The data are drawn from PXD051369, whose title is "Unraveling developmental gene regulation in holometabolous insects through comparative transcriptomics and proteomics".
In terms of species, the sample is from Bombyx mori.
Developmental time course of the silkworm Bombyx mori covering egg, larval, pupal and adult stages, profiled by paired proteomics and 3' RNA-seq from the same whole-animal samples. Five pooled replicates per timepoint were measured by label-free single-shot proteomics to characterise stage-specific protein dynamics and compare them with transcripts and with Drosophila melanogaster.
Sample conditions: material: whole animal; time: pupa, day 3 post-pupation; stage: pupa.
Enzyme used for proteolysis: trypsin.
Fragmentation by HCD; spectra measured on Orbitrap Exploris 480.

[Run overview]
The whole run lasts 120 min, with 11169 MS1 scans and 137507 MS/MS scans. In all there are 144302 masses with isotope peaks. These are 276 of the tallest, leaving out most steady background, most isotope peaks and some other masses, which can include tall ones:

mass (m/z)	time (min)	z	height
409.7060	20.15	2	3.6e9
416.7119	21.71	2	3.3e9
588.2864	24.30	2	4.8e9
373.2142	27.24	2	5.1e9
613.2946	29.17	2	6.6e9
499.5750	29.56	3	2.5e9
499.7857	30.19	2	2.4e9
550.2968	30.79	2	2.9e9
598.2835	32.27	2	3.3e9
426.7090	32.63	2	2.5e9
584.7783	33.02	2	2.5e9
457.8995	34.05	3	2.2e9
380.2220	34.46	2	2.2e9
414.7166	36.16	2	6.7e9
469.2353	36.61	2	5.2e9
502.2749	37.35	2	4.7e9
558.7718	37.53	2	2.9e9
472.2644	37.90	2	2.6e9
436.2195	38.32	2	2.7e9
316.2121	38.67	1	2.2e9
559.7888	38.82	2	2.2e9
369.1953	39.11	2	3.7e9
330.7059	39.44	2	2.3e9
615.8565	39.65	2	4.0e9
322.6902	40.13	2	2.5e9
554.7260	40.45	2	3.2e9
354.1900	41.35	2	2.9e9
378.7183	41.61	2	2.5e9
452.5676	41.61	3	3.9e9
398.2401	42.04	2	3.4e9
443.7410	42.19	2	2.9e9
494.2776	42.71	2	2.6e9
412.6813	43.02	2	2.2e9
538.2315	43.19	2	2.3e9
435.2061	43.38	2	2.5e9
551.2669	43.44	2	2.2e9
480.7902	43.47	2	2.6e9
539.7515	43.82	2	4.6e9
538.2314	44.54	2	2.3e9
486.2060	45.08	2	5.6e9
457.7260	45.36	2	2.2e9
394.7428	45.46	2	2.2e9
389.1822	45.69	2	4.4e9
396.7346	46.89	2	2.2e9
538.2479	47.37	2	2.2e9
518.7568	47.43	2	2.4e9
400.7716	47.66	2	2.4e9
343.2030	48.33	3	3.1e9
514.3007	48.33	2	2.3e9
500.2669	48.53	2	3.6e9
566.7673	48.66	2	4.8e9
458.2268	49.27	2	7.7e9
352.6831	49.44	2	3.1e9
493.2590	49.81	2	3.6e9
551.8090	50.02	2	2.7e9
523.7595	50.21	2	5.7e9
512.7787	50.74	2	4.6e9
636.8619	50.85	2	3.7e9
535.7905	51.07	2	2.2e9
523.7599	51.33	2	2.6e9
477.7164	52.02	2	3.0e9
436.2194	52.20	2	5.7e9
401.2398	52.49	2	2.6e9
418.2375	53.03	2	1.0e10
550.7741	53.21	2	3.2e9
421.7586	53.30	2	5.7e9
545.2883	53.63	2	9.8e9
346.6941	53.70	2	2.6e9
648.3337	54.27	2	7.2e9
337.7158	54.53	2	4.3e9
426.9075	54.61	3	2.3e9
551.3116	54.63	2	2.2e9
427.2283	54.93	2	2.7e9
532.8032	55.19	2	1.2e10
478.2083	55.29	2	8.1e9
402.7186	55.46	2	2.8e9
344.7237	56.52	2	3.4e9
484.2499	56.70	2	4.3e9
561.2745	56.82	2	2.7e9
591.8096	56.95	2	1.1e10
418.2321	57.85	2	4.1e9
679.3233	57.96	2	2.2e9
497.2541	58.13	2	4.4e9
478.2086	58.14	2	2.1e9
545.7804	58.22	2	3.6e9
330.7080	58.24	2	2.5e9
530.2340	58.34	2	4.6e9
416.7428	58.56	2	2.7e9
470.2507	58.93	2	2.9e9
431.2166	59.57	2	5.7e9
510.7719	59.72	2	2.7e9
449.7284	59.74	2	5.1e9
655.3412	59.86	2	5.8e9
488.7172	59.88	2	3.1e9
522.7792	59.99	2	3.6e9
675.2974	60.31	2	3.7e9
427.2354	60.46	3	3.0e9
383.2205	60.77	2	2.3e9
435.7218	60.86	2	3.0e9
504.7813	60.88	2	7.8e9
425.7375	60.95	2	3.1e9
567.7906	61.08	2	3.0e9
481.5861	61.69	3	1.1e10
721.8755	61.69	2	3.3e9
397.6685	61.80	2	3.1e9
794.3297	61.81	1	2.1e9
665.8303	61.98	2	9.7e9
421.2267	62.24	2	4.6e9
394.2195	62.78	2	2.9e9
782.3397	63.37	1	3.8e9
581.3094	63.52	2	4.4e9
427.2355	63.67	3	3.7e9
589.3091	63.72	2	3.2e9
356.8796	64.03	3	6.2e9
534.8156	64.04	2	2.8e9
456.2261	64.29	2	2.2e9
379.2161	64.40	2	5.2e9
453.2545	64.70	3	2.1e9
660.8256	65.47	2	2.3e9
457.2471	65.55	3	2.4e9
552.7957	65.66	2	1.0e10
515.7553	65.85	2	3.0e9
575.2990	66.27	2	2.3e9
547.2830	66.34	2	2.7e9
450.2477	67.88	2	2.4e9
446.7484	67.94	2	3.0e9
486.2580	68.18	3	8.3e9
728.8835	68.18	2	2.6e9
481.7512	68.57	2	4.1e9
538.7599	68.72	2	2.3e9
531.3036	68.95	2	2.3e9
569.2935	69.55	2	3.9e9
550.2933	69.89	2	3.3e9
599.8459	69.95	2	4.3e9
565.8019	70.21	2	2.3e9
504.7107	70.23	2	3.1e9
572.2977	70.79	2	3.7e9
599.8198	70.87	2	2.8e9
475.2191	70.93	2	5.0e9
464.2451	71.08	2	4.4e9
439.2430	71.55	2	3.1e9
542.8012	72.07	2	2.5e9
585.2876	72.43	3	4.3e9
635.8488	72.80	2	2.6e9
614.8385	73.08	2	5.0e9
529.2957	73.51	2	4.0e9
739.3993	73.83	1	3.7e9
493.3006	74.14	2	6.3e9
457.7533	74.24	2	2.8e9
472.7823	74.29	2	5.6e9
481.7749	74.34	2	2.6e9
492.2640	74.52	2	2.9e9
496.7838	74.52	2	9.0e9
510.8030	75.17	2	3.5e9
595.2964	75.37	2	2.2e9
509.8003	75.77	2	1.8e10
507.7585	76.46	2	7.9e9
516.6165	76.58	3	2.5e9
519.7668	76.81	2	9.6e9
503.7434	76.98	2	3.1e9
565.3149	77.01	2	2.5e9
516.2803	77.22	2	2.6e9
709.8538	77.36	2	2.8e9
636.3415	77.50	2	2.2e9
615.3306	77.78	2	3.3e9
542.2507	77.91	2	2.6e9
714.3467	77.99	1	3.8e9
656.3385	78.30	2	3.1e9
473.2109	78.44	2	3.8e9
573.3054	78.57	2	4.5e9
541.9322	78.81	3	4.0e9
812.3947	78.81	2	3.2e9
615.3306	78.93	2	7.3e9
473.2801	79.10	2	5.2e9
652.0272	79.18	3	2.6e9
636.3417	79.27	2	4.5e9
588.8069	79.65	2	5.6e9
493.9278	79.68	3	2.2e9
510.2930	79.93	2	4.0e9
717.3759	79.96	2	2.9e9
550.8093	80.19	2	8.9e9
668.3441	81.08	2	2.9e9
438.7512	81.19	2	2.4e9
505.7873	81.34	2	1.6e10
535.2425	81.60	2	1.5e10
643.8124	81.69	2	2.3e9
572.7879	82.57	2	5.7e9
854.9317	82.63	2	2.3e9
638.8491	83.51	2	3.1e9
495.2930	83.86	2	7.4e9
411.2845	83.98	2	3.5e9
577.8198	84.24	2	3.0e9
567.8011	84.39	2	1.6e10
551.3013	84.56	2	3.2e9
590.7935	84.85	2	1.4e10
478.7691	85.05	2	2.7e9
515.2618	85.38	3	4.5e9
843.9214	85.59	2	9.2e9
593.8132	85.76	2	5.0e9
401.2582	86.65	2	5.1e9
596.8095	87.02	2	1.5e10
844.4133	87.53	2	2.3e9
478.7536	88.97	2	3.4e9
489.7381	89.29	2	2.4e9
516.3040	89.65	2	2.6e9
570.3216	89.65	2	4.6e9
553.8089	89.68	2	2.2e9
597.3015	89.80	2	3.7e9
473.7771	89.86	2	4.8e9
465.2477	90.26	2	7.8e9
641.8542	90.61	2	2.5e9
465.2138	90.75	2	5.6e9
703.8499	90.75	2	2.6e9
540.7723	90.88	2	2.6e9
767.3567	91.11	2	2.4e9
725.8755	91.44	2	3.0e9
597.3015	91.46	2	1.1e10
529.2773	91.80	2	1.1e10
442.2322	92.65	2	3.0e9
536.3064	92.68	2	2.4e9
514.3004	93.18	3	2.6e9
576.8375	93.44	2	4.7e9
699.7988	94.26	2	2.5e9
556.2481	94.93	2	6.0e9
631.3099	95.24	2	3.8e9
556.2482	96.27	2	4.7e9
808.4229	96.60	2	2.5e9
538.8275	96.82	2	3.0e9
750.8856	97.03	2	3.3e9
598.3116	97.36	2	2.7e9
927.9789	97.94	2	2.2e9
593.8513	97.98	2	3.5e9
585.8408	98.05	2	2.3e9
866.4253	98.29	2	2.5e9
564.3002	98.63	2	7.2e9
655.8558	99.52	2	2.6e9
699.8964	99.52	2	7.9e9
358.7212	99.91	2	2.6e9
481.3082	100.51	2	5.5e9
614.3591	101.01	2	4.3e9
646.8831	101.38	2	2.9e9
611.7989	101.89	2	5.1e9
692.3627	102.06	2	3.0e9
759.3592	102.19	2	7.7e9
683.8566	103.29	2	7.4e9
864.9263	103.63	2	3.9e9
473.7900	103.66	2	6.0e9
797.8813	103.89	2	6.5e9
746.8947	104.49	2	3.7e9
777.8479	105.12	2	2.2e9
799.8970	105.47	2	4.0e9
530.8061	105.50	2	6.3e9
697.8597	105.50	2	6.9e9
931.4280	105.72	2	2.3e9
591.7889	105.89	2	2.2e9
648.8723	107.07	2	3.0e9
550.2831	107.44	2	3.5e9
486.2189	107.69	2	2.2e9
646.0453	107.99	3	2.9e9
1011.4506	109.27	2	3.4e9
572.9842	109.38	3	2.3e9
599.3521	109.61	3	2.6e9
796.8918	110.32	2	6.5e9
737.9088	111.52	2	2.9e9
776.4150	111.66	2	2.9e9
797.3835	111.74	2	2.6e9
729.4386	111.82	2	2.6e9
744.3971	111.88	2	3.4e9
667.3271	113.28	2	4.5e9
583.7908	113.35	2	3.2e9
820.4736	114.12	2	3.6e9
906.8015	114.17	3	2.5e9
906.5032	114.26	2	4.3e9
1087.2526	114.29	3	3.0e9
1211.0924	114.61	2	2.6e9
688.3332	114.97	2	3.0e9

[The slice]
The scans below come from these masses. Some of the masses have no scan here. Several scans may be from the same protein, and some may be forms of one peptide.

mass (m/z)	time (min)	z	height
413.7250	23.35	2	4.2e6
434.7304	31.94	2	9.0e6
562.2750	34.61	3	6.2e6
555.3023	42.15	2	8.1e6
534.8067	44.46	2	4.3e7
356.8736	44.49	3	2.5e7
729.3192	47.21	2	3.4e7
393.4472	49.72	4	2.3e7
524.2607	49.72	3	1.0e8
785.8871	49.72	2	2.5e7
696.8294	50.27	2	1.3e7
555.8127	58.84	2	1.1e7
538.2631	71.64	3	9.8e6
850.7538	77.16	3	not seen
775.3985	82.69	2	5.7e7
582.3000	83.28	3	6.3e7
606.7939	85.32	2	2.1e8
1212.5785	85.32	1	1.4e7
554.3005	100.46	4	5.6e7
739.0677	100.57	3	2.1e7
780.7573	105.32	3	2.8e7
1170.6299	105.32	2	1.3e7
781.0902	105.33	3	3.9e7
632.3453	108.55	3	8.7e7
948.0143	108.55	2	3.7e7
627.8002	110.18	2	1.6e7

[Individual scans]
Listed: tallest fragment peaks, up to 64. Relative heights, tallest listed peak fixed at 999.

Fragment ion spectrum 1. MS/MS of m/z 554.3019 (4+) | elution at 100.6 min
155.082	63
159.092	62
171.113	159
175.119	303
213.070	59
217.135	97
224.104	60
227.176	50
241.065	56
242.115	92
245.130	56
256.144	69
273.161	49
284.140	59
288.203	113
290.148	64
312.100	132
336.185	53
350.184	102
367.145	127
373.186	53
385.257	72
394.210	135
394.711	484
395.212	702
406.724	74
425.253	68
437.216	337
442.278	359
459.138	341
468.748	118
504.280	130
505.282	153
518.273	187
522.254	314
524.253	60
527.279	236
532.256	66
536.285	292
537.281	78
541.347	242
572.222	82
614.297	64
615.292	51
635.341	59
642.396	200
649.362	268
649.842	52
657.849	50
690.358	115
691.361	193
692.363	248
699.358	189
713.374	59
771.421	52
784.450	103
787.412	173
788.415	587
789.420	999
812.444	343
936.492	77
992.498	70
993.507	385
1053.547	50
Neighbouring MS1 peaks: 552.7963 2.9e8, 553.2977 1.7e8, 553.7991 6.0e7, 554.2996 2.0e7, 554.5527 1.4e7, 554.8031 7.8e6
Fragment assignments:
175.119 y1 +R
288.203 y2 +L
385.257 y3 +P
442.278 y4 +G
541.347 y5 +V
642.396 y6 +T
699.358 b5
350.184 b5(2+)
812.444 b6 +I
406.724 b6(2+)
1053.547 b9 +PGS
527.279 b9(2+)
713.374 b12(2+) +PFQ
425.253 y4-17
518.273 b9-18(2+)
784.450 a6
224.104 int PGS-18
242.115 int PGS
373.186 int PFQ
524.253 int FQFT
614.297 int PGSPFQ
Top hit: YREIHIPGSPFQFTVGPLR
Assignment confidence: 99%
Source protein: Filamin-A (A0A8R2R4G3)

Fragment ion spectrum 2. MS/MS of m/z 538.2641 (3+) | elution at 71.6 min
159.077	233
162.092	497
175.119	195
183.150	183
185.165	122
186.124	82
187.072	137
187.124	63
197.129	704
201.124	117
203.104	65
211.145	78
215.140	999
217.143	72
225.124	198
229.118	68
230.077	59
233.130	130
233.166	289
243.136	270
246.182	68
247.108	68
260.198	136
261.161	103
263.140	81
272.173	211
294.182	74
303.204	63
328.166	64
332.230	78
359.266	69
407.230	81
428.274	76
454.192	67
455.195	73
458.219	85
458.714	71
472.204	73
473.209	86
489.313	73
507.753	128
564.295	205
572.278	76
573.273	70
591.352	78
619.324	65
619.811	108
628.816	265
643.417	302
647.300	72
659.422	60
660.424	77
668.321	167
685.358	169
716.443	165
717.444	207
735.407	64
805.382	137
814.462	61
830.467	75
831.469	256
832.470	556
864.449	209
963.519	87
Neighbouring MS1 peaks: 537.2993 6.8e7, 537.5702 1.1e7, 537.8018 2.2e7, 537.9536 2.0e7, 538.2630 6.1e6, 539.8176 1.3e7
Fragment assignments:
246.182 y2 +VK
591.352 y5 +PFT
735.407 y7 +GS
864.449 y8 +E
963.519 y9 +V
619.324 y11(2+) +HH
668.321 y12-17(2+)
162.092 a1
233.130 a2
Top hit: [+42.0106]-FADHHVEGSPFTVK
Assignment confidence: 30%
Source protein: Filamin-A (A0A8R2R4G3), if the peptide is right

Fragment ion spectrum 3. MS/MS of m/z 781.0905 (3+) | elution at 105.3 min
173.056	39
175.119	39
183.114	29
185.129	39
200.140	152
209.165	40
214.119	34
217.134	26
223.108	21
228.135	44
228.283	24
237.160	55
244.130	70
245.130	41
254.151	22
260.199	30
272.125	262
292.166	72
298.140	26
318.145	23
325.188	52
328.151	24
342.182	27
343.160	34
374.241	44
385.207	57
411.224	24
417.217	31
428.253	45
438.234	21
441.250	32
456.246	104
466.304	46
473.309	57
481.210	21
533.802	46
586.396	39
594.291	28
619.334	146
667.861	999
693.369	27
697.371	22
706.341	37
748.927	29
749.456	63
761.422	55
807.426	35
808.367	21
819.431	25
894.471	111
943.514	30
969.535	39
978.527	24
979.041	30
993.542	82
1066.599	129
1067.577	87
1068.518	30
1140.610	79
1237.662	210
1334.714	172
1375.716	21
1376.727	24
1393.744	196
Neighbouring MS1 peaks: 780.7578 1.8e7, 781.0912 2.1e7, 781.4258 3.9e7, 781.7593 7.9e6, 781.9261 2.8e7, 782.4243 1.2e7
Fragment assignments:
260.199 y2 +LK
374.241 y3 +N
473.309 y4 +V
237.160 y4(2+)
586.396 y5 +I
749.456 y6 +Y
969.535 y8 +GY
1066.599 y9 +P
533.802 y9(2+)
1393.744 y12 +PTE
697.371 y12(2+)
761.422 y13(2+) +K
978.527 y17(2+)
173.056 b2 +DG
272.125 b3 +V
385.207 b4 +L
456.246 b5 +A
819.431 b8 +ISY
1375.716 y12-18
1376.727 y12-17
438.234 b5-18
244.130 a3
428.253 a5
318.145 int PGY
328.151 int PTE
481.210 int PGYY
594.291 int PGYYI
Top hit: DGVLAISYKPTEPGYYIVNLK via the M+1 peak
Assignment confidence: 99%
Source protein: Filamin-A (A0A8R2R4G3)

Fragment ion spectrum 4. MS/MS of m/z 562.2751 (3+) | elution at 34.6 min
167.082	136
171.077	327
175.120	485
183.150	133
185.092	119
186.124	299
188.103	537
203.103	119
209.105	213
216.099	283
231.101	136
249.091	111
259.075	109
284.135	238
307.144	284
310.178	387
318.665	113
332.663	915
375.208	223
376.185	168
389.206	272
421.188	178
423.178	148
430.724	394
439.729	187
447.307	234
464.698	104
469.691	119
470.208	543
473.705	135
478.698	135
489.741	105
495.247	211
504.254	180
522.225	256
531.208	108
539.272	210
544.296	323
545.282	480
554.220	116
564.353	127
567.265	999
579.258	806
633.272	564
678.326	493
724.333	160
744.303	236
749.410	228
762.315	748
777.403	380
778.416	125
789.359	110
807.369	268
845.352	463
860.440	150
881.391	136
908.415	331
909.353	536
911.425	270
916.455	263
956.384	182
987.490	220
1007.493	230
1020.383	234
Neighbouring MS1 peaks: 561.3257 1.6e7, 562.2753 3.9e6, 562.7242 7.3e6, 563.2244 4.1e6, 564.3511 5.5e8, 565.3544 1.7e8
Fragment assignments:
307.144 y2 +C[+57.0215]K
421.188 y3 +N
579.258 y5 +GT
678.326 y6 +V
807.369 y7 +E
908.415 y8 +T
567.265 b5
284.135 b5(2+)
332.663 b6(2+) +P
777.403 b7 +L
389.206 b7(2+)
439.729 b8(2+) +T
1007.493 b9 +E
504.254 b9(2+)
789.359 y7-18
860.440 b8-18
430.724 b8-18(2+)
495.247 b9-18(2+)
539.272 a5
749.410 a7
Top hit: HRDSAPLTEVGTNC[+57.0215]K
Assignment confidence: 99%
Source protein: Filamin-A (A0A8R2R4G3)
Probable co-eluting peptide: NTM[+15.9949]EYC[+57.0215]YK (2+, m/z 562.72): b2 216.099, y2 310.178, y3 470.208, y4 633.272, y5 762.315, y6 909.353

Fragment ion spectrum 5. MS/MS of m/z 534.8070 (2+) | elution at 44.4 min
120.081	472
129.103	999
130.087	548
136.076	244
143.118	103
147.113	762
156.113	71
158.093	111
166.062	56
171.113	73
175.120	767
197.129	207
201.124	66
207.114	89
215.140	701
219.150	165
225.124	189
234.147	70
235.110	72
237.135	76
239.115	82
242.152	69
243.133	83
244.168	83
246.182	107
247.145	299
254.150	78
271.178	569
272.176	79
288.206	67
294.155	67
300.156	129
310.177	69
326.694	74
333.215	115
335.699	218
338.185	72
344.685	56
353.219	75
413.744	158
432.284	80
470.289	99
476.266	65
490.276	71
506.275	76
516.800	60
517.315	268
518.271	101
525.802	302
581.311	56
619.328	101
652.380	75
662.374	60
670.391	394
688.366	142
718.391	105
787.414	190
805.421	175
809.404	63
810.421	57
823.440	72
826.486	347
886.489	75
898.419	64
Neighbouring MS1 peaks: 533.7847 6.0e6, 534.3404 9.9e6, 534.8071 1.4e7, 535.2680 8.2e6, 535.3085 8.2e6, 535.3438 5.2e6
Fragment assignments:
147.113 y1 +K
246.182 y2 +V
333.215 y3 +S
432.284 y4 +V
670.391 y6 +HT
335.699 y6(2+)
826.486 y8 +GV
413.744 y8(2+)
470.289 y9(2+) +L
243.133 b2 +EL
300.156 b3 +G
823.440 b8
129.103 y1-18
130.087 y1-17
652.380 y6-18
326.694 y6-18(2+)
225.124 b2-18
518.271 b5-18
619.328 b6-18
718.391 b7-18
805.421 b8-18
215.140 a2
525.802 prec-18(2+)
143.118 int LG-28
171.113 int LG
201.124 int TV
237.135 int VH
239.115 int HT
294.155 int GVH
338.185 int VHT
Top hit: ELGVHTVSVK
Assignment confidence: 99%
Source protein: Filamin-A (A0A8R2R4G3)

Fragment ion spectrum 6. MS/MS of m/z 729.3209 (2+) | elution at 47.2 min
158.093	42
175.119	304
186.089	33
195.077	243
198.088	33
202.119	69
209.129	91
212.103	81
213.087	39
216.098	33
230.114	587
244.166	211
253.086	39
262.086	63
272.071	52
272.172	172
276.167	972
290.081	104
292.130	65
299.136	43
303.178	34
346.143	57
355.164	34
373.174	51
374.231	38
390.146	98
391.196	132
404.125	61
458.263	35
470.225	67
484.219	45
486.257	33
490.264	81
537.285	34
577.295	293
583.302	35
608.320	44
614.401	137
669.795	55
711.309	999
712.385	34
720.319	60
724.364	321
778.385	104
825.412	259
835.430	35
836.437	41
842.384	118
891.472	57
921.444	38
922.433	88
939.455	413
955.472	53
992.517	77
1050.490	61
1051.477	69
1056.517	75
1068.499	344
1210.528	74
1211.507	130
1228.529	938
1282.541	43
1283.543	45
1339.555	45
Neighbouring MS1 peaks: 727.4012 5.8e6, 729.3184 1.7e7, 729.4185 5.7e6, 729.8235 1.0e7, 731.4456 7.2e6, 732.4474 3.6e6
Fragment assignments:
175.119 y1 +R
276.167 y2 +T
391.196 y3 +D
490.264 y4 +V
577.295 y5 +S
724.364 y6 +F
825.412 y7 +T
939.455 y8 +N
1068.499 y9 +E
1228.529 y10 +C[+57.0215]
230.114 b2 +TQ
390.146 b3 +C[+57.0215]
158.093 y1-17
921.444 y8-18
922.433 y8-17
1050.490 y9-18
1051.477 y9-17
1210.528 y10-18
1211.507 y10-17
1339.555 y11-17
669.795 y11-18(2+)
212.103 b2-18
213.087 b2-17
202.119 a2
720.319 prec-18(2+)
198.088 int NT-18
216.098 int NT
262.086 int C[+57.0215]E-28
272.071 int C[+57.0215]E-18
290.081 int C[+57.0215]E
404.125 int C[+57.0215]EN
Top hit: TQC[+57.0215]ENTFSVDTR
Assignment confidence: 99%
Source protein: Filamin-A (A0A8R2R4G3)
Probable co-eluting peptide: AGGGSATLSM[+15.9949]AYAGAR (2+, m/z 728.85): b3 186.089, y3 303.178, y6 608.320, y8 842.384, y9 955.472, y10 1056.517

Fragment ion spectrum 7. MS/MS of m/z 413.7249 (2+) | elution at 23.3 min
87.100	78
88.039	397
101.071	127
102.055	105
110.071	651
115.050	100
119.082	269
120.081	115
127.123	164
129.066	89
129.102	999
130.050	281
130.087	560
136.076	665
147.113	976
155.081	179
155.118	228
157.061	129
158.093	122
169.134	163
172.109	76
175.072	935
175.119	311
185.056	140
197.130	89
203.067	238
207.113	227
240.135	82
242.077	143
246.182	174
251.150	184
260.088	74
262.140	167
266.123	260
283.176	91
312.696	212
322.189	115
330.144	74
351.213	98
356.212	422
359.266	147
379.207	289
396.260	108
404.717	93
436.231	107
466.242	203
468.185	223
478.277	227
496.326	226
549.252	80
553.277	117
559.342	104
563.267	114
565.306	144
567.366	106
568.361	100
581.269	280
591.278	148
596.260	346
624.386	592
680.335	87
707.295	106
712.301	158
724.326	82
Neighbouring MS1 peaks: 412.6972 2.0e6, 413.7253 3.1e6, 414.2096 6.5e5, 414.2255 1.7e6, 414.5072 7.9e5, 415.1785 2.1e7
Fragment assignments:
147.113 y1 +K
246.182 y2 +V
359.266 y3 +L
496.326 y4 +H
567.366 y5 +A
624.386 y6 +G
312.696 y6(2+)
356.212 y7(2+) +S
203.067 b2 +DS
260.088 b3 +G
468.185 b5 +AH
581.269 b6 +L
680.335 b7 +V
129.102 y1-18
130.087 y1-17
185.056 b2-18
242.077 b3-18
88.039 a1
175.072 a2
553.277 a6
404.717 prec-18(2+)
101.071 int GA-28
129.066 int GA
251.150 int HL
322.189 int AHL
379.207 int GAHL
110.071 immonium H
Top hit: DSGAHLVK
Assignment confidence: 99%
Source protein: Filamin-A (A0A8R2R4G3)

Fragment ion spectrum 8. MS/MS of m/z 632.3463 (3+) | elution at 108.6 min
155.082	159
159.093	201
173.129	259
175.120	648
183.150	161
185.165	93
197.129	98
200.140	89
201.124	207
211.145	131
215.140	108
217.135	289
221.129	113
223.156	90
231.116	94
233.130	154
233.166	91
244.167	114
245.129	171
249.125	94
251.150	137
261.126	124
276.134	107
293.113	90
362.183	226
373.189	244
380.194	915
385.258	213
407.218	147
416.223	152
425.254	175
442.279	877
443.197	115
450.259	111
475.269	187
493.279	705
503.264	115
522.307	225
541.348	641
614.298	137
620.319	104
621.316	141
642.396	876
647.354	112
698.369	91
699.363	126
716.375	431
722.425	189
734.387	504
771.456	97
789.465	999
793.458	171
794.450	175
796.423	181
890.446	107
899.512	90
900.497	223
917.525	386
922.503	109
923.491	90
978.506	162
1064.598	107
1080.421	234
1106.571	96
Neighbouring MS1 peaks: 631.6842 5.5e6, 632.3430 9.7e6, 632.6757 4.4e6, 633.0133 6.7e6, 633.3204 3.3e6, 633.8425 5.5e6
Compared with scan 1, this peptide measures about 319.16 Da lighter. Shared peaks include that scan's y1, y3, y4, y5 and y6. Shifted by that mass: scan 1's b5 to 380.194 (b3 here), b6 to 493.279 (b4 here), b9 to 734.387 (b7 here).
Fragment assignments:
175.120 y1 +R
385.258 y3 +PL
442.279 y4 +G
541.348 y5 +V
642.396 y6 +T
789.465 y7 +F
917.525 y8 +Q
1064.598 y9 +F
380.194 b3 +EIH
493.279 b4 +I
647.354 b6 +PG
734.387 b7 +S
416.223 b8(2+) +P
978.506 b9 +F
1106.571 b10 +Q
425.254 y4-17
771.456 y7-18
899.512 y8-18
900.497 y8-17
450.259 y8-18(2+)
362.183 b3-18
475.269 b4-18
716.375 b7-18
407.218 b8-18(2+)
215.140 a2
155.082 int PG
173.129 int TV-28
183.150 int IP-28
201.124 int TV
211.145 int IP
217.135 int PF-28
221.129 int FT-28
223.156 int IH-28
231.116 int FT-18
245.129 int PF
249.125 int FT
251.150 int IH
276.134 int FQ
373.189 int PFQ
614.298 int PGSPFQ
Top hit: EIHIPGSPFQFTVGPLR
Assignment confidence: 99%
Source protein: Filamin-A (A0A8R2R4G3)

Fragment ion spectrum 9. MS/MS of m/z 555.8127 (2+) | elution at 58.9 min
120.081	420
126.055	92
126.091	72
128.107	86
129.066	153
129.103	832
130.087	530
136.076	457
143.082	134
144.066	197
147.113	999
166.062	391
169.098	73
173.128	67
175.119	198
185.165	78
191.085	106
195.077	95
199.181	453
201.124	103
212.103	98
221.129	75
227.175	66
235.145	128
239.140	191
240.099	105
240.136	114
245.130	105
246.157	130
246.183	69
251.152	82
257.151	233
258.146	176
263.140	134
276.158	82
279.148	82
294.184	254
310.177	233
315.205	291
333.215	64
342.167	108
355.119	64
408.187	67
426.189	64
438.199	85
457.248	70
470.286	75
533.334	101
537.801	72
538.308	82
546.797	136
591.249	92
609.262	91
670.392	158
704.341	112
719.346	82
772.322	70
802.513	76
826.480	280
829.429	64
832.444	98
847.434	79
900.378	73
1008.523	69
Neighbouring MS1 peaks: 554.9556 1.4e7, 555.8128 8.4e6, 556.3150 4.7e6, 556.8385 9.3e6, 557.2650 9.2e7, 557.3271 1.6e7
Relative to scan 5, this peptide measures about 42.01 Da heavier. Shared peaks include scan 5's y1, y2, y3, y6, y8 and y9(2+). Shifted by that mass: scan 5's b3 to 342.167.
Fragment assignments:
147.113 y1 +K
246.183 y2 +V
333.215 y3 +S
533.334 y5 +TV
670.392 y6 +H
826.480 y8 +GV
470.286 y9(2+) +L
342.167 b3 +[+42.0106]-ELG
129.103 y1-18
130.087 y1-17
315.205 y3-18
847.434 b8-18
144.066 a1
257.151 a2
Top hit: [+42.0106]-ELGVHTVSVK
Assignment confidence: 85%
Source protein: Filamin-A (A0A8R2R4G3)

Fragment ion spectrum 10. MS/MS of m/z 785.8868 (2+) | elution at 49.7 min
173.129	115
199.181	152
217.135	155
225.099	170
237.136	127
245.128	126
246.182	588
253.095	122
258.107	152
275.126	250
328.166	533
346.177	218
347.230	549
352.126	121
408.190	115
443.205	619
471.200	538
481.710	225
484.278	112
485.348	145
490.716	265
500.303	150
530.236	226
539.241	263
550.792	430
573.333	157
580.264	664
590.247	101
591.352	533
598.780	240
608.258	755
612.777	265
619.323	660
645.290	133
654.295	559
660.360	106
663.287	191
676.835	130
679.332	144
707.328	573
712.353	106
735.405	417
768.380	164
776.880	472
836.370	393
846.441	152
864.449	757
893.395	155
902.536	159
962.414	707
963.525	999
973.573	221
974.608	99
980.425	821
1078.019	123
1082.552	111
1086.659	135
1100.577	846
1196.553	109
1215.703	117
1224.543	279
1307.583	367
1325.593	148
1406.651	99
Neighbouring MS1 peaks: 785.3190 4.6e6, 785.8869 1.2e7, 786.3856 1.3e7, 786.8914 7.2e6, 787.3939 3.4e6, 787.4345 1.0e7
Fragment assignments:
246.182 y2 +VK
347.230 y3 +T
591.352 y5 +PF
735.405 y7 +GS
864.449 y8 +E
963.525 y9 +V
1100.577 y10 +H
550.792 y10(2+)
619.323 y11(2+) +H
676.835 y12(2+) +D
712.353 y13(2+) +A
471.200 b4
608.258 b5 +H
707.328 b6 +V
836.370 b7 +E
893.395 b8 +G
980.425 b9 +S
490.716 b9(2+)
539.241 b10(2+) +P
1224.543 b11 +F
612.777 b11(2+)
1325.593 b12 +T
846.441 y8-18
590.247 b5-18
962.414 b9-18
481.710 b9-18(2+)
530.236 b10-18(2+)
1307.583 b12-18
654.295 b12-18(2+)
1406.651 b13-18
443.205 a4
580.264 a5
679.332 a6
1196.553 a11
776.880 prec-18(2+)
217.135 int PF-28
225.099 int DH-28
237.136 int HV
245.128 int PF
253.095 int DH
275.126 int HH
328.166 int PFT-18
346.177 int PFT
Top hit: FADHHVEGSPFTVK
Assignment confidence: 99%
Source protein: Filamin-A (A0A8R2R4G3)

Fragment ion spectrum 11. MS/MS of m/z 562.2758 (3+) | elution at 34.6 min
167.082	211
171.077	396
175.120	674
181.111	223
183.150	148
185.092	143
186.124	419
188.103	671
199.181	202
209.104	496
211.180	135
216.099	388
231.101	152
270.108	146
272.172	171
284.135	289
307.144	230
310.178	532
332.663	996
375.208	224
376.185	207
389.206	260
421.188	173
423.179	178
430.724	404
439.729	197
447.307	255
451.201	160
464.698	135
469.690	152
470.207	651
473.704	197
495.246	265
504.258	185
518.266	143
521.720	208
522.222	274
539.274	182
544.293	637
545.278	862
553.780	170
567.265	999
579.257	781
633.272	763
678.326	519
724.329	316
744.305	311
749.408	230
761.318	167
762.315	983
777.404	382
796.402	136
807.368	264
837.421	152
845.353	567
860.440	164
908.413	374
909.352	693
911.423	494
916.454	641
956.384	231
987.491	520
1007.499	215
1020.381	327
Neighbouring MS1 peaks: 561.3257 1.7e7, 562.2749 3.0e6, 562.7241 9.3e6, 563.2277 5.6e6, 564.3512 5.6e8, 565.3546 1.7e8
The same precursor as scan 4 and at about the same time. Shared peaks include scan 4's b8(2+), b9, y2, y3, y5, y6, y7 and y8.
Fragment assignments:
307.144 y2 +C[+57.0215]K
421.188 y3 +N
579.257 y5 +GT
678.326 y6 +V
807.368 y7 +E
908.413 y8 +T
567.265 b5
284.135 b5(2+)
332.663 b6(2+) +P
777.404 b7 +L
389.206 b7(2+)
439.729 b8(2+) +T
1007.499 b9 +E
553.780 b10(2+) +V
860.440 b8-18
430.724 b8-18(2+)
495.246 b9-18(2+)
539.274 a5
749.408 a7
Top hit: HRDSAPLTEVGTNC[+57.0215]K
Assignment confidence: 99%
Source protein: Filamin-A (A0A8R2R4G3)
Probable co-eluting peptide: NTM[+15.9949]EYC[+57.0215]YK (2+, m/z 562.72): b2 216.099, y2 310.178, y3 470.207, y4 633.272, y5 762.315, y6 909.352

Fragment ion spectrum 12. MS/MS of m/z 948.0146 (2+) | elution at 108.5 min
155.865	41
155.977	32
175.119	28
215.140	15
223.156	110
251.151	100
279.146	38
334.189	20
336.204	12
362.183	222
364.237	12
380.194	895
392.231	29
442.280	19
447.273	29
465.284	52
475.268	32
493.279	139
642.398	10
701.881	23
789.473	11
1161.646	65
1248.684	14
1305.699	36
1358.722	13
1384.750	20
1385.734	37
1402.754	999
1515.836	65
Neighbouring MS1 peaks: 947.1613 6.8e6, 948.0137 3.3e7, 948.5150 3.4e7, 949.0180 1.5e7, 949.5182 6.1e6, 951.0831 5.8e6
The same neutral mass as scan 8, at another charge and at about the same time. Shared peaks include scan 8's b3, b4, y1, y4, y6 and y7.
Fragment assignments:
175.119 y1 +R
442.280 y4 +GPL
642.398 y6 +TV
789.473 y7 +F
1161.646 y10 +PFQ
1248.684 y11 +S
1305.699 y12 +G
1402.754 y13 +P
701.881 y13(2+)
1515.836 y14 +I
380.194 b3 +EIH
493.279 b4 +I
1384.750 y13-18
1385.734 y13-17
362.183 b3-18
475.268 b4-18
215.140 a2
465.284 a4
223.156 int IH-28
251.151 int IH
364.237 int IHI
Top hit: EIHIPGSPFQFTVGPLR
Assignment confidence: 99%
Source protein: Filamin-A (A0A8R2R4G3)

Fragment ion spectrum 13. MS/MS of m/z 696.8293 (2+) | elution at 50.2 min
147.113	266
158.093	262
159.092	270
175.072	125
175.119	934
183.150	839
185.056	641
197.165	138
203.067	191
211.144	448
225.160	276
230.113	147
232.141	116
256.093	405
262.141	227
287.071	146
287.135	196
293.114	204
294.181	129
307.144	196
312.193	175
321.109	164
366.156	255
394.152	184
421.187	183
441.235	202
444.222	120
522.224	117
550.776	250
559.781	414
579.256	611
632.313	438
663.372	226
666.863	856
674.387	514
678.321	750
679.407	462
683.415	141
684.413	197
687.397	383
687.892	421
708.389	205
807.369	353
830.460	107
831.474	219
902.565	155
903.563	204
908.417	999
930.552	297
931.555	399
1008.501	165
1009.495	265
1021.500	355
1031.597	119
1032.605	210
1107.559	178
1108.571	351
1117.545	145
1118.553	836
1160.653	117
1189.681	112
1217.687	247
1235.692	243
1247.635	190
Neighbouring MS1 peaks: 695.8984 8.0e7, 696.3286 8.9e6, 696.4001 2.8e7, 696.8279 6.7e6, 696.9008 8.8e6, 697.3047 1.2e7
Fragment assignments:
147.113 y1 +K
307.144 y2 +C[+57.0215]
421.187 y3 +N
579.256 y5 +GT
678.321 y6 +V
807.369 y7 +E
908.417 y8 +T
1021.500 y9 +L
1118.553 y10 +P
559.781 y10(2+)
203.067 b2 +DS
550.776 y10-18(2+)
185.056 b2-18
256.093 b3-18
175.072 a2
294.181 int PLT-18
312.193 int PLT
441.235 int PLTE
Top hit: DSAPLTEVGTNC[+57.0215]K via the M+1 peak
Assignment confidence: 99%
Source protein: Filamin-A (A0A8R2R4G3)

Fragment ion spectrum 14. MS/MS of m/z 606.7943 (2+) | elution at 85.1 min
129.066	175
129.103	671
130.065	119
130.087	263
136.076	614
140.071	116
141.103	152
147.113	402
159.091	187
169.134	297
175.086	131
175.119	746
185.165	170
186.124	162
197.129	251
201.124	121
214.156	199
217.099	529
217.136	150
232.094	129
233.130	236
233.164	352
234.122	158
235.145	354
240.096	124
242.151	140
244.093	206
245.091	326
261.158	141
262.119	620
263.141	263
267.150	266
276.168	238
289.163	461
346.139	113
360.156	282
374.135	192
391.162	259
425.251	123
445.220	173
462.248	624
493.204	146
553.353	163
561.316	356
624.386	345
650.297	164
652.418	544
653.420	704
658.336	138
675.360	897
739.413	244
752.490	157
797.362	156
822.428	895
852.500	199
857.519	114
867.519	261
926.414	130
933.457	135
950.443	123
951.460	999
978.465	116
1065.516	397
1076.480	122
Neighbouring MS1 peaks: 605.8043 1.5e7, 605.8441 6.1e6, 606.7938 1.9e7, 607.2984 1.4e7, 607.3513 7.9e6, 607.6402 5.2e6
Fragment assignments:
175.119 y1 +R
276.168 y2 +T
462.248 y3 +W
561.316 y4 +V
675.360 y5 +N
822.428 y6 +F
1065.516 y8 +NE
262.119 b2 +FN
391.162 b3 +E
445.220 y3-17
658.336 y5-17
933.457 y7-18
245.091 b2-17
374.135 b3-17
234.122 a2
159.091 immonium W
Top hit: FNEFNVWTR
Assignment confidence: 99%
Source protein: Filamin-A (A0A8R2R4G3)

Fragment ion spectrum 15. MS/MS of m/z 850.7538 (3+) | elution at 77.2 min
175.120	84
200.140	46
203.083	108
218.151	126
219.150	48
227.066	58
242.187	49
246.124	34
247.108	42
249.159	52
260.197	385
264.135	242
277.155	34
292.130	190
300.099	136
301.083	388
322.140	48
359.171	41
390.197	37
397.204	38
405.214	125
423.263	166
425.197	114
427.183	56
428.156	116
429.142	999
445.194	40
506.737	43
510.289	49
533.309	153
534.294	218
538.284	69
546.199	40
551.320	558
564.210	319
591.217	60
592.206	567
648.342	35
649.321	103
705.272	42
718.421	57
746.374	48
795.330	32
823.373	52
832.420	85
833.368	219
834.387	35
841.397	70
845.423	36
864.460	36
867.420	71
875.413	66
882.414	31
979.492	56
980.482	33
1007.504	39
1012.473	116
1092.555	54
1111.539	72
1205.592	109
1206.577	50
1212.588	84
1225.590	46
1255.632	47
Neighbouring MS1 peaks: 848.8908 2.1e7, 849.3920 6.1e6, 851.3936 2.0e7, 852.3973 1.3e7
Fragment assignments:
218.151 y2 +AK
390.197 y4 +GD
746.374 y7 +QEV
875.413 y8 +E
1012.473 y9 +H
506.737 y9(2+)
1212.588 y11 +TV
425.197 b4
538.284 b5 +I
867.420 b8 +QNS
1111.539 b10 +PF
1225.590 b11 +N
200.140 y2-18
649.321 b6-17
397.204 a4
510.289 a5
Top hit: MGVHIQNSPFNITVHEQEVGDAK
Assignment confidence: 90%
Source protein: Filamin-A (A0A8R2R4G3)
Probable co-eluting peptide: DDLTYLDSDM[+15.9949]LVKR (2+, m/z 850.42): y1 175.120, b4 445.194, y7 864.460, y8 979.492, y10 1255.632

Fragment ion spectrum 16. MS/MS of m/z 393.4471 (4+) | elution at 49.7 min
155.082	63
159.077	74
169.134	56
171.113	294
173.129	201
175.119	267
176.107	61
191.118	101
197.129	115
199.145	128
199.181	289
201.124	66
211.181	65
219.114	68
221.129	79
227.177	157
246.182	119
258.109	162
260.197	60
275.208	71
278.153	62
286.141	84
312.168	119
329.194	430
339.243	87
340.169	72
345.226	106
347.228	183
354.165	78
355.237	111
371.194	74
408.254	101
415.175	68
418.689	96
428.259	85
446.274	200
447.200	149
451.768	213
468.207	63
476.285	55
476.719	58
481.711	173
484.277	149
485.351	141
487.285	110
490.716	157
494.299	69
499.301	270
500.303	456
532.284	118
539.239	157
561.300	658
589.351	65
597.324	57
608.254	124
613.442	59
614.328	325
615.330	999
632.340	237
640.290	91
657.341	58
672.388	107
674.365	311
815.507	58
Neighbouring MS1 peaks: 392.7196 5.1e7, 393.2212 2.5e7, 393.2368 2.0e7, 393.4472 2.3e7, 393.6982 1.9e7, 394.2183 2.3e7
The same neutral mass as scan 10, at another charge and at about the same time. Shared peaks include scan 10's b5, b9(2+), b10(2+), y2 and y3.
Fragment assignments:
246.182 y2 +VK
347.228 y3 +T
494.299 y4 +F
219.114 b2 +FA
608.254 b5 +DHH
354.165 b6(2+) +V
418.689 b7(2+) +E
447.200 b8(2+) +G
490.716 b9(2+) +S
539.239 b10(2+) +P
476.285 y4-18
481.711 b9-18(2+)
191.118 a2
Top hit: FADHHVEGSPFTVK
Assignment confidence: 99%
Source protein: Filamin-A (A0A8R2R4G3)

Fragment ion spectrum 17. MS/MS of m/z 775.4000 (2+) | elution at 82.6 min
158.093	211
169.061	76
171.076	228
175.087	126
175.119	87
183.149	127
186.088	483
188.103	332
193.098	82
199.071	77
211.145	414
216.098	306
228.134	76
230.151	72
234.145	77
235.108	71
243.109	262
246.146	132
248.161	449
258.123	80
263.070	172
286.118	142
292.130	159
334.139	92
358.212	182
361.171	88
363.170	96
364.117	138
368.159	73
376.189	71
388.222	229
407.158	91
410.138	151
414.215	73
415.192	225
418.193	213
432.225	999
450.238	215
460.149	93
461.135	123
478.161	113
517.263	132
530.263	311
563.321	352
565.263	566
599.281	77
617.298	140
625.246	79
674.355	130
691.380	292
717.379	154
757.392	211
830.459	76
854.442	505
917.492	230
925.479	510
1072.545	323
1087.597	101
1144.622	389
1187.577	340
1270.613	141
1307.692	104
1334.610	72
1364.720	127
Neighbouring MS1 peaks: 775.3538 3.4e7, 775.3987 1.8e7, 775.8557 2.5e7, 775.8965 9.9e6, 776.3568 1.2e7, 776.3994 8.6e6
Fragment assignments:
234.145 y2 +SK
388.222 y4 +GP
517.263 y5 +E
717.379 y7 +SI
830.459 y8 +L
917.492 y9 +S
1087.597 y11 +GL
1144.622 y12 +G
1307.692 y13 +Y
1364.720 y14 +G
186.088 b2 +NA
243.109 b3 +G
450.238 y9-18(2+)
674.355 y14-17(2+)
169.061 b2-17
158.093 a2
228.134 int GGL
292.130 int AGY
Top hit: NAGYGGLSLSIEGPSK
Assignment confidence: 99%
Source protein: Filamin-A (A0A8R2R4G3)

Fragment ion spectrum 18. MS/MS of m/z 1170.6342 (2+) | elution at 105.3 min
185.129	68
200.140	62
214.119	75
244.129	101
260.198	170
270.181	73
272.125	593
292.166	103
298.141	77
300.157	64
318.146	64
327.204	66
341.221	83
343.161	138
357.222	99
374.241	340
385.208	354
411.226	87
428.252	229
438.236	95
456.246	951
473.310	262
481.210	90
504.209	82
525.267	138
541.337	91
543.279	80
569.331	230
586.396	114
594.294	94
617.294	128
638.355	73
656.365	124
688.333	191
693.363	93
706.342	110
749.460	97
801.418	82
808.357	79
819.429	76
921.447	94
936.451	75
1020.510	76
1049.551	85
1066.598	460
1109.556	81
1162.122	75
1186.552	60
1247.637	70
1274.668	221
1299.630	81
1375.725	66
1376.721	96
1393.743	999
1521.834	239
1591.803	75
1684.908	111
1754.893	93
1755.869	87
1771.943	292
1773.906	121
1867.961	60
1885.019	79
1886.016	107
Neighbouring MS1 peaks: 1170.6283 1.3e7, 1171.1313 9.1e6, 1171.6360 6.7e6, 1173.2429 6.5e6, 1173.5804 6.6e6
Fragment assignments:
260.198 y2 +LK
374.241 y3 +N
473.310 y4 +V
586.396 y5 +I
749.460 y6 +Y
1066.598 y9 +PGY
1393.743 y12 +PTE
1521.834 y13 +K
1684.908 y14 +Y
1771.943 y15 +S
1885.019 y16 +I
272.125 b3 +DGV
385.208 b4 +L
456.246 b5 +A
569.331 b6 +I
656.365 b7 +S
819.429 b8 +Y
1274.668 b12
1591.803 b15 +PGY
1867.961 b17 +YI
1375.725 y12-18
1376.721 y12-17
438.236 b5-18
638.355 b7-18
801.418 b8-18
244.129 a3
428.252 a5
541.337 a6
1162.122 prec-17(2+)
185.129 int LA
214.119 int VN
270.181 int GVL
292.166 int YK
318.146 int PGY
327.204 int KPT
341.221 int GVLA
481.210 int PGYY
594.294 int PGYYI
693.363 int PGYYIV
1886.016 y16 M+1
Top hit: DGVLAISYKPTEPGYYIVNLK
Assignment confidence: 99%
Source protein: Filamin-A (A0A8R2R4G3)

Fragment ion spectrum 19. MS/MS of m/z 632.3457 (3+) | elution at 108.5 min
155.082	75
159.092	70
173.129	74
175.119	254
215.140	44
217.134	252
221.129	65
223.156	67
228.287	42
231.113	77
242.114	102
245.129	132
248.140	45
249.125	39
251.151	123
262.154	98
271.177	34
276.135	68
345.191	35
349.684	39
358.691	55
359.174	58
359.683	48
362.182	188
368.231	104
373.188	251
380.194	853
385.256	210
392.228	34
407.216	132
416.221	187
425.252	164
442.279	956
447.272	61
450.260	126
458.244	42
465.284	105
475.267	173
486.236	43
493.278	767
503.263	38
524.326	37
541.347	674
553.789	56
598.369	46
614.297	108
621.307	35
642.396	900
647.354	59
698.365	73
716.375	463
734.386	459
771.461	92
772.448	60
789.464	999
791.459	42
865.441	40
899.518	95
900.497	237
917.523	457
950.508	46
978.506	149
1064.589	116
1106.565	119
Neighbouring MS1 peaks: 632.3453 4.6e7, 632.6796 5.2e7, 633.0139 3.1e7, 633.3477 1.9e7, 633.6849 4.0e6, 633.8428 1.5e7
The same neutral mass as scan 12, at another charge and at about the same time. The peaks in common include scan 12's b3, b4, y1, y4, y6 and y7.
Fragment assignments:
175.119 y1 +R
385.256 y3 +PL
442.279 y4 +G
541.347 y5 +V
271.177 y5(2+)
642.396 y6 +T
789.464 y7 +F
917.523 y8 +Q
1064.589 y9 +F
380.194 b3 +EIH
493.278 b4 +I
647.354 b6 +PG
734.386 b7 +S
416.221 b8(2+) +P
978.506 b9 +F
1106.565 b10 +Q
553.789 b10(2+)
368.231 y3-17
425.252 y4-17
524.326 y5-17
899.518 y8-18
900.497 y8-17
450.260 y8-18(2+)
362.182 b3-18
475.267 b4-18
716.375 b7-18
358.691 b7-18(2+)
407.216 b8-18(2+)
215.140 a2
465.284 a4
950.508 a9
155.082 int PG
217.134 int PF-28
221.129 int FT-28
223.156 int IH-28
231.113 int FT-18
242.114 int PGS
245.129 int PF
248.140 int FQ-28
249.125 int FT
251.151 int IH
276.135 int FQ
373.188 int PFQ
486.236 int PGSPF
614.297 int PGSPFQ
621.307 int PFQFT
Top hit: EIHIPGSPFQFTVGPLR
Assignment confidence: 99%
Source protein: Filamin-A (A0A8R2R4G3)

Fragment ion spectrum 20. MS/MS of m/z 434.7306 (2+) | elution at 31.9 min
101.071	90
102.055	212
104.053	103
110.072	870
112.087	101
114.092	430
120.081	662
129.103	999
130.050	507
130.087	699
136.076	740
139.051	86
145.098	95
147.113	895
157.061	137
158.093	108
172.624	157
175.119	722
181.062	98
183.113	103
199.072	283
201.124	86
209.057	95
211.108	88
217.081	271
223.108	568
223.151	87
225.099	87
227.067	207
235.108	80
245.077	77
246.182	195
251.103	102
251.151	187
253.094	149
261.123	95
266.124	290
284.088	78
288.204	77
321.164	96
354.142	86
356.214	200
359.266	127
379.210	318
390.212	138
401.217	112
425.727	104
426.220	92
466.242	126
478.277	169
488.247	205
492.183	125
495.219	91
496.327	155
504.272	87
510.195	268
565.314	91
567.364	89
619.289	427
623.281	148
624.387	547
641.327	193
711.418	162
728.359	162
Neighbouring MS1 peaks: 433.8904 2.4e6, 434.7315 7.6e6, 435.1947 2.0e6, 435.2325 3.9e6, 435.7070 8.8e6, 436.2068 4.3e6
Against scan 7, this peptide measures about 42.01 Da heavier. Shared peaks include scan 7's y1, y2, y3, y4, y5, y6 and y7(2+). Moved by the same mass: that scan's b2 to 245.077, b5 to 510.195, b6 to 623.281.
Fragment assignments:
147.113 y1 +K
246.182 y2 +V
359.266 y3 +L
496.327 y4 +H
567.364 y5 +A
624.387 y6 +G
711.418 y7 +S
356.214 y7(2+)
245.077 b2 +[+42.0106]-DS
510.195 b5 +GAH
623.281 b6 +L
129.103 y1-18
130.087 y1-17
227.067 b2-18
284.088 b3-18
492.183 b5-18
130.050 a1
217.081 a2
425.727 prec-18(2+)
426.220 prec-17(2+)
266.124 int GAH
379.210 int GAHL
110.072 immonium H
Top hit: [+42.0106]-DSGAHLVK
Assignment confidence: 85%
Source protein: Filamin-A (A0A8R2R4G3)

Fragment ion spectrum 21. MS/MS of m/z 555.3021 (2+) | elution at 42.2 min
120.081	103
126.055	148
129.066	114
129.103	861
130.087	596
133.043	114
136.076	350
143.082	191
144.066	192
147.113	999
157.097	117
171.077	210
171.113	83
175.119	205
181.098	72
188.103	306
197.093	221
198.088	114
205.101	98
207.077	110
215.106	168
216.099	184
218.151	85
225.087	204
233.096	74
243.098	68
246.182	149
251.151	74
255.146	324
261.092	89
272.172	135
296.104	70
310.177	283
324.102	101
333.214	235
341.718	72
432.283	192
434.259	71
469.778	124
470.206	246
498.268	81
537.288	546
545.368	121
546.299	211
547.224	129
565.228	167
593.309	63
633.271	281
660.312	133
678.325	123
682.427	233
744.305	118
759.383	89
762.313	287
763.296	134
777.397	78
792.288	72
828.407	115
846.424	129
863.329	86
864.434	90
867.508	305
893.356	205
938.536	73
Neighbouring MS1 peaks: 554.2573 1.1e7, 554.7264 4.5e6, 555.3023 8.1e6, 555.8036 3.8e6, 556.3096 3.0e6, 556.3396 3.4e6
Fragment assignments:
147.113 y1 +K
246.182 y2 +V
333.214 y3 +S
432.283 y4 +V
545.368 y5 +I
682.427 y6 +H
341.718 y6(2+)
867.508 y8 +GQ
434.259 y8(2+)
938.536 y9 +A
469.778 y9(2+)
243.098 b2 +[+42.0106]-EA
678.325 b6
777.397 b7 +V
864.434 b8 +S
129.103 y1-18
130.087 y1-17
225.087 b2-18
547.224 b5-18
660.312 b6-18
759.383 b7-18
846.424 b8-18
144.066 a1
215.106 a2
546.299 prec-18(2+)
129.066 int AG
251.151 int HI
Top hit: [+42.0106]-EAGQHIVSVK
Assignment confidence: 80%
Source protein: Filamin-A (A0A8R2R4G3), if the peptide is right

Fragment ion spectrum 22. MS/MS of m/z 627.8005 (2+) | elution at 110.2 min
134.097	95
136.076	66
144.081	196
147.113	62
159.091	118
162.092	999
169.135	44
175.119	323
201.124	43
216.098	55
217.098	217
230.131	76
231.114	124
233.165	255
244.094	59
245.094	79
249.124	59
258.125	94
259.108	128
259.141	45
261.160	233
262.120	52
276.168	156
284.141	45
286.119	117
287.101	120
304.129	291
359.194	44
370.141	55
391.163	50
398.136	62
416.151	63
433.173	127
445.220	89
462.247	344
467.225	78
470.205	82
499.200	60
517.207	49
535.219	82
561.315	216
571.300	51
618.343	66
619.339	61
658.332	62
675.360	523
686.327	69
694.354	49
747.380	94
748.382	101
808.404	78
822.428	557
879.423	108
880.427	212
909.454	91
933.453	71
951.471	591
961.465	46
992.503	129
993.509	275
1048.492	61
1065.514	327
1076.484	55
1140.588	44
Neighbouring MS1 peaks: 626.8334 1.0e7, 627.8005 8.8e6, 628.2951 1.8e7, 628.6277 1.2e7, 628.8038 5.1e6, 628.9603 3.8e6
Against scan 14, the neutral mass is about 42.01 Da heavier. Shared peaks include scan 14's y1, y2, y3, y4, y5, y6 and y8. Moved by the same mass: that scan's b2 to 304.129, b3 to 433.173.
Fragment assignments:
175.119 y1 +R
276.168 y2 +T
462.247 y3 +W
561.315 y4 +V
675.360 y5 +N
822.428 y6 +F
951.471 y7 +E
1065.514 y8 +N
304.129 b2 +[+42.0106]-FN
433.173 b3 +E
259.141 y2-17
445.220 y3-17
658.332 y5-17
933.453 y7-18
1048.492 y8-17
286.119 b2-18
287.101 b2-17
162.092 a1
216.098 int NE-28
244.094 int NE
262.120 int FN
391.163 int NEF
159.091 immonium W
Top hit: [+42.0106]-FNEFNVWTR
Assignment confidence: 85%
Source protein: Filamin-A (A0A8R2R4G3)

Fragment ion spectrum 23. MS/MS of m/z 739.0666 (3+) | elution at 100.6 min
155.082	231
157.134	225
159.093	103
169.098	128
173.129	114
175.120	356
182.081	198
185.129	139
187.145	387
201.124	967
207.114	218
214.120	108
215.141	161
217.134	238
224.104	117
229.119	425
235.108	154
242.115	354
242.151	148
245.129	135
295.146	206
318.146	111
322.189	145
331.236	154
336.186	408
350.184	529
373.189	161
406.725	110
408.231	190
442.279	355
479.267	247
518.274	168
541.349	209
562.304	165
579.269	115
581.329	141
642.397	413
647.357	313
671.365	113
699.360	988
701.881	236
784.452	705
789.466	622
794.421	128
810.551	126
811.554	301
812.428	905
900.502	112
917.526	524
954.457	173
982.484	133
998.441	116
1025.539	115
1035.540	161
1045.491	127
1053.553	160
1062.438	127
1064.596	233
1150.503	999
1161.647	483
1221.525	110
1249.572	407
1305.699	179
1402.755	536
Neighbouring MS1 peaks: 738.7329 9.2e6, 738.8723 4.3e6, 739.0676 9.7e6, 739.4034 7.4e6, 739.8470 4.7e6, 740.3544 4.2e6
Fragment assignments:
175.120 y1 +R
442.279 y4 +GPL
541.349 y5 +V
642.397 y6 +T
789.466 y7 +F
917.526 y8 +Q
1064.596 y9 +F
1161.647 y10 +P
581.329 y10(2+)
1305.699 y12 +GS
1402.755 y13 +P
701.881 y13(2+)
562.304 b4
699.360 b5 +H
350.184 b5(2+)
406.725 b6(2+) +I
1053.553 b9 +PGS
900.502 y8-17
1035.540 b9-18
518.274 b9-18(2+)
671.365 a5
155.082 int PG
173.129 int TV-28
201.124 int TV
217.134 int PF-28
224.104 int PGS-18
242.115 int PGS
245.129 int PF
373.189 int PFQ
Top hit: YREIHIPGSPFQFTVGPLR via the M+1 peak
Assignment confidence: 99%
Source protein: Filamin-A (A0A8R2R4G3)

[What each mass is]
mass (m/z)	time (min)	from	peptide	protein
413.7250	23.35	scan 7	DSGAHLVK	Filamin-A (A0A8R2R4G3)
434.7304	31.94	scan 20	[+42.0106]-DSGAHLVK	Filamin-A (A0A8R2R4G3)
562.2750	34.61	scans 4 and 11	HRDSAPLTEVGTNC[+57.0215]K	Filamin-A (A0A8R2R4G3)
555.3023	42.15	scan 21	[+42.0106]-EAGQHIVSVK (uncertain)	Filamin-A (A0A8R2R4G3), if the peptide is right
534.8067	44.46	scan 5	ELGVHTVSVK	Filamin-A (A0A8R2R4G3)
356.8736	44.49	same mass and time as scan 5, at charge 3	ELGVHTVSVK	Filamin-A (A0A8R2R4G3)
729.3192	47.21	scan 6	TQC[+57.0215]ENTFSVDTR	Filamin-A (A0A8R2R4G3)
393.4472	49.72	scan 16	FADHHVEGSPFTVK	Filamin-A (A0A8R2R4G3)
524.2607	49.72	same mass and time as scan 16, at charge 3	FADHHVEGSPFTVK	Filamin-A (A0A8R2R4G3)
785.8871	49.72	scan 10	FADHHVEGSPFTVK	Filamin-A (A0A8R2R4G3)
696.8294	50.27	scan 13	DSAPLTEVGTNC[+57.0215]K via the M+1 peak	Filamin-A (A0A8R2R4G3)
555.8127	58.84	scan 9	[+42.0106]-ELGVHTVSVK	Filamin-A (A0A8R2R4G3)
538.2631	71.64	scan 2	[+42.0106]-FADHHVEGSPFTVK (only a guess)	Filamin-A (A0A8R2R4G3), if the peptide is right
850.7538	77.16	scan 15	MGVHIQNSPFNITVHEQEVGDAK	Filamin-A (A0A8R2R4G3)
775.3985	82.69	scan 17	NAGYGGLSLSIEGPSK	Filamin-A (A0A8R2R4G3)
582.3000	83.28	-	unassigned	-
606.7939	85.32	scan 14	FNEFNVWTR	Filamin-A (A0A8R2R4G3)
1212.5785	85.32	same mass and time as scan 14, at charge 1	FNEFNVWTR	Filamin-A (A0A8R2R4G3)
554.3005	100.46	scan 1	YREIHIPGSPFQFTVGPLR	Filamin-A (A0A8R2R4G3)
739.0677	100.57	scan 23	YREIHIPGSPFQFTVGPLR via the M+1 peak	Filamin-A (A0A8R2R4G3)
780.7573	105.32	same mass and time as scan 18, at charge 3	DGVLAISYKPTEPGYYIVNLK	Filamin-A (A0A8R2R4G3)
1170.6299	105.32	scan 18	DGVLAISYKPTEPGYYIVNLK	Filamin-A (A0A8R2R4G3)
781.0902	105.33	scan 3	DGVLAISYKPTEPGYYIVNLK via the M+1 peak	Filamin-A (A0A8R2R4G3)
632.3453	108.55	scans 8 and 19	EIHIPGSPFQFTVGPLR	Filamin-A (A0A8R2R4G3)
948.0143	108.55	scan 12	EIHIPGSPFQFTVGPLR	Filamin-A (A0A8R2R4G3)
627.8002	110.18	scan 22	[+42.0106]-FNEFNVWTR	Filamin-A (A0A8R2R4G3)

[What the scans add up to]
- Scans 1, 3, 4, 5, 6, 7, 8, 9, 10, 11, 12, 13, 14, 15, 16, 17, 18, 19, 20, 22 and 23: 12 peptides of Filamin-A (A0A8R2R4G3). These scans cover residues 304-326, 340-367, 377-411, 427-441, 486-522 and 536-544 of its 923 residues. Scans 2 and 21 may belong here too.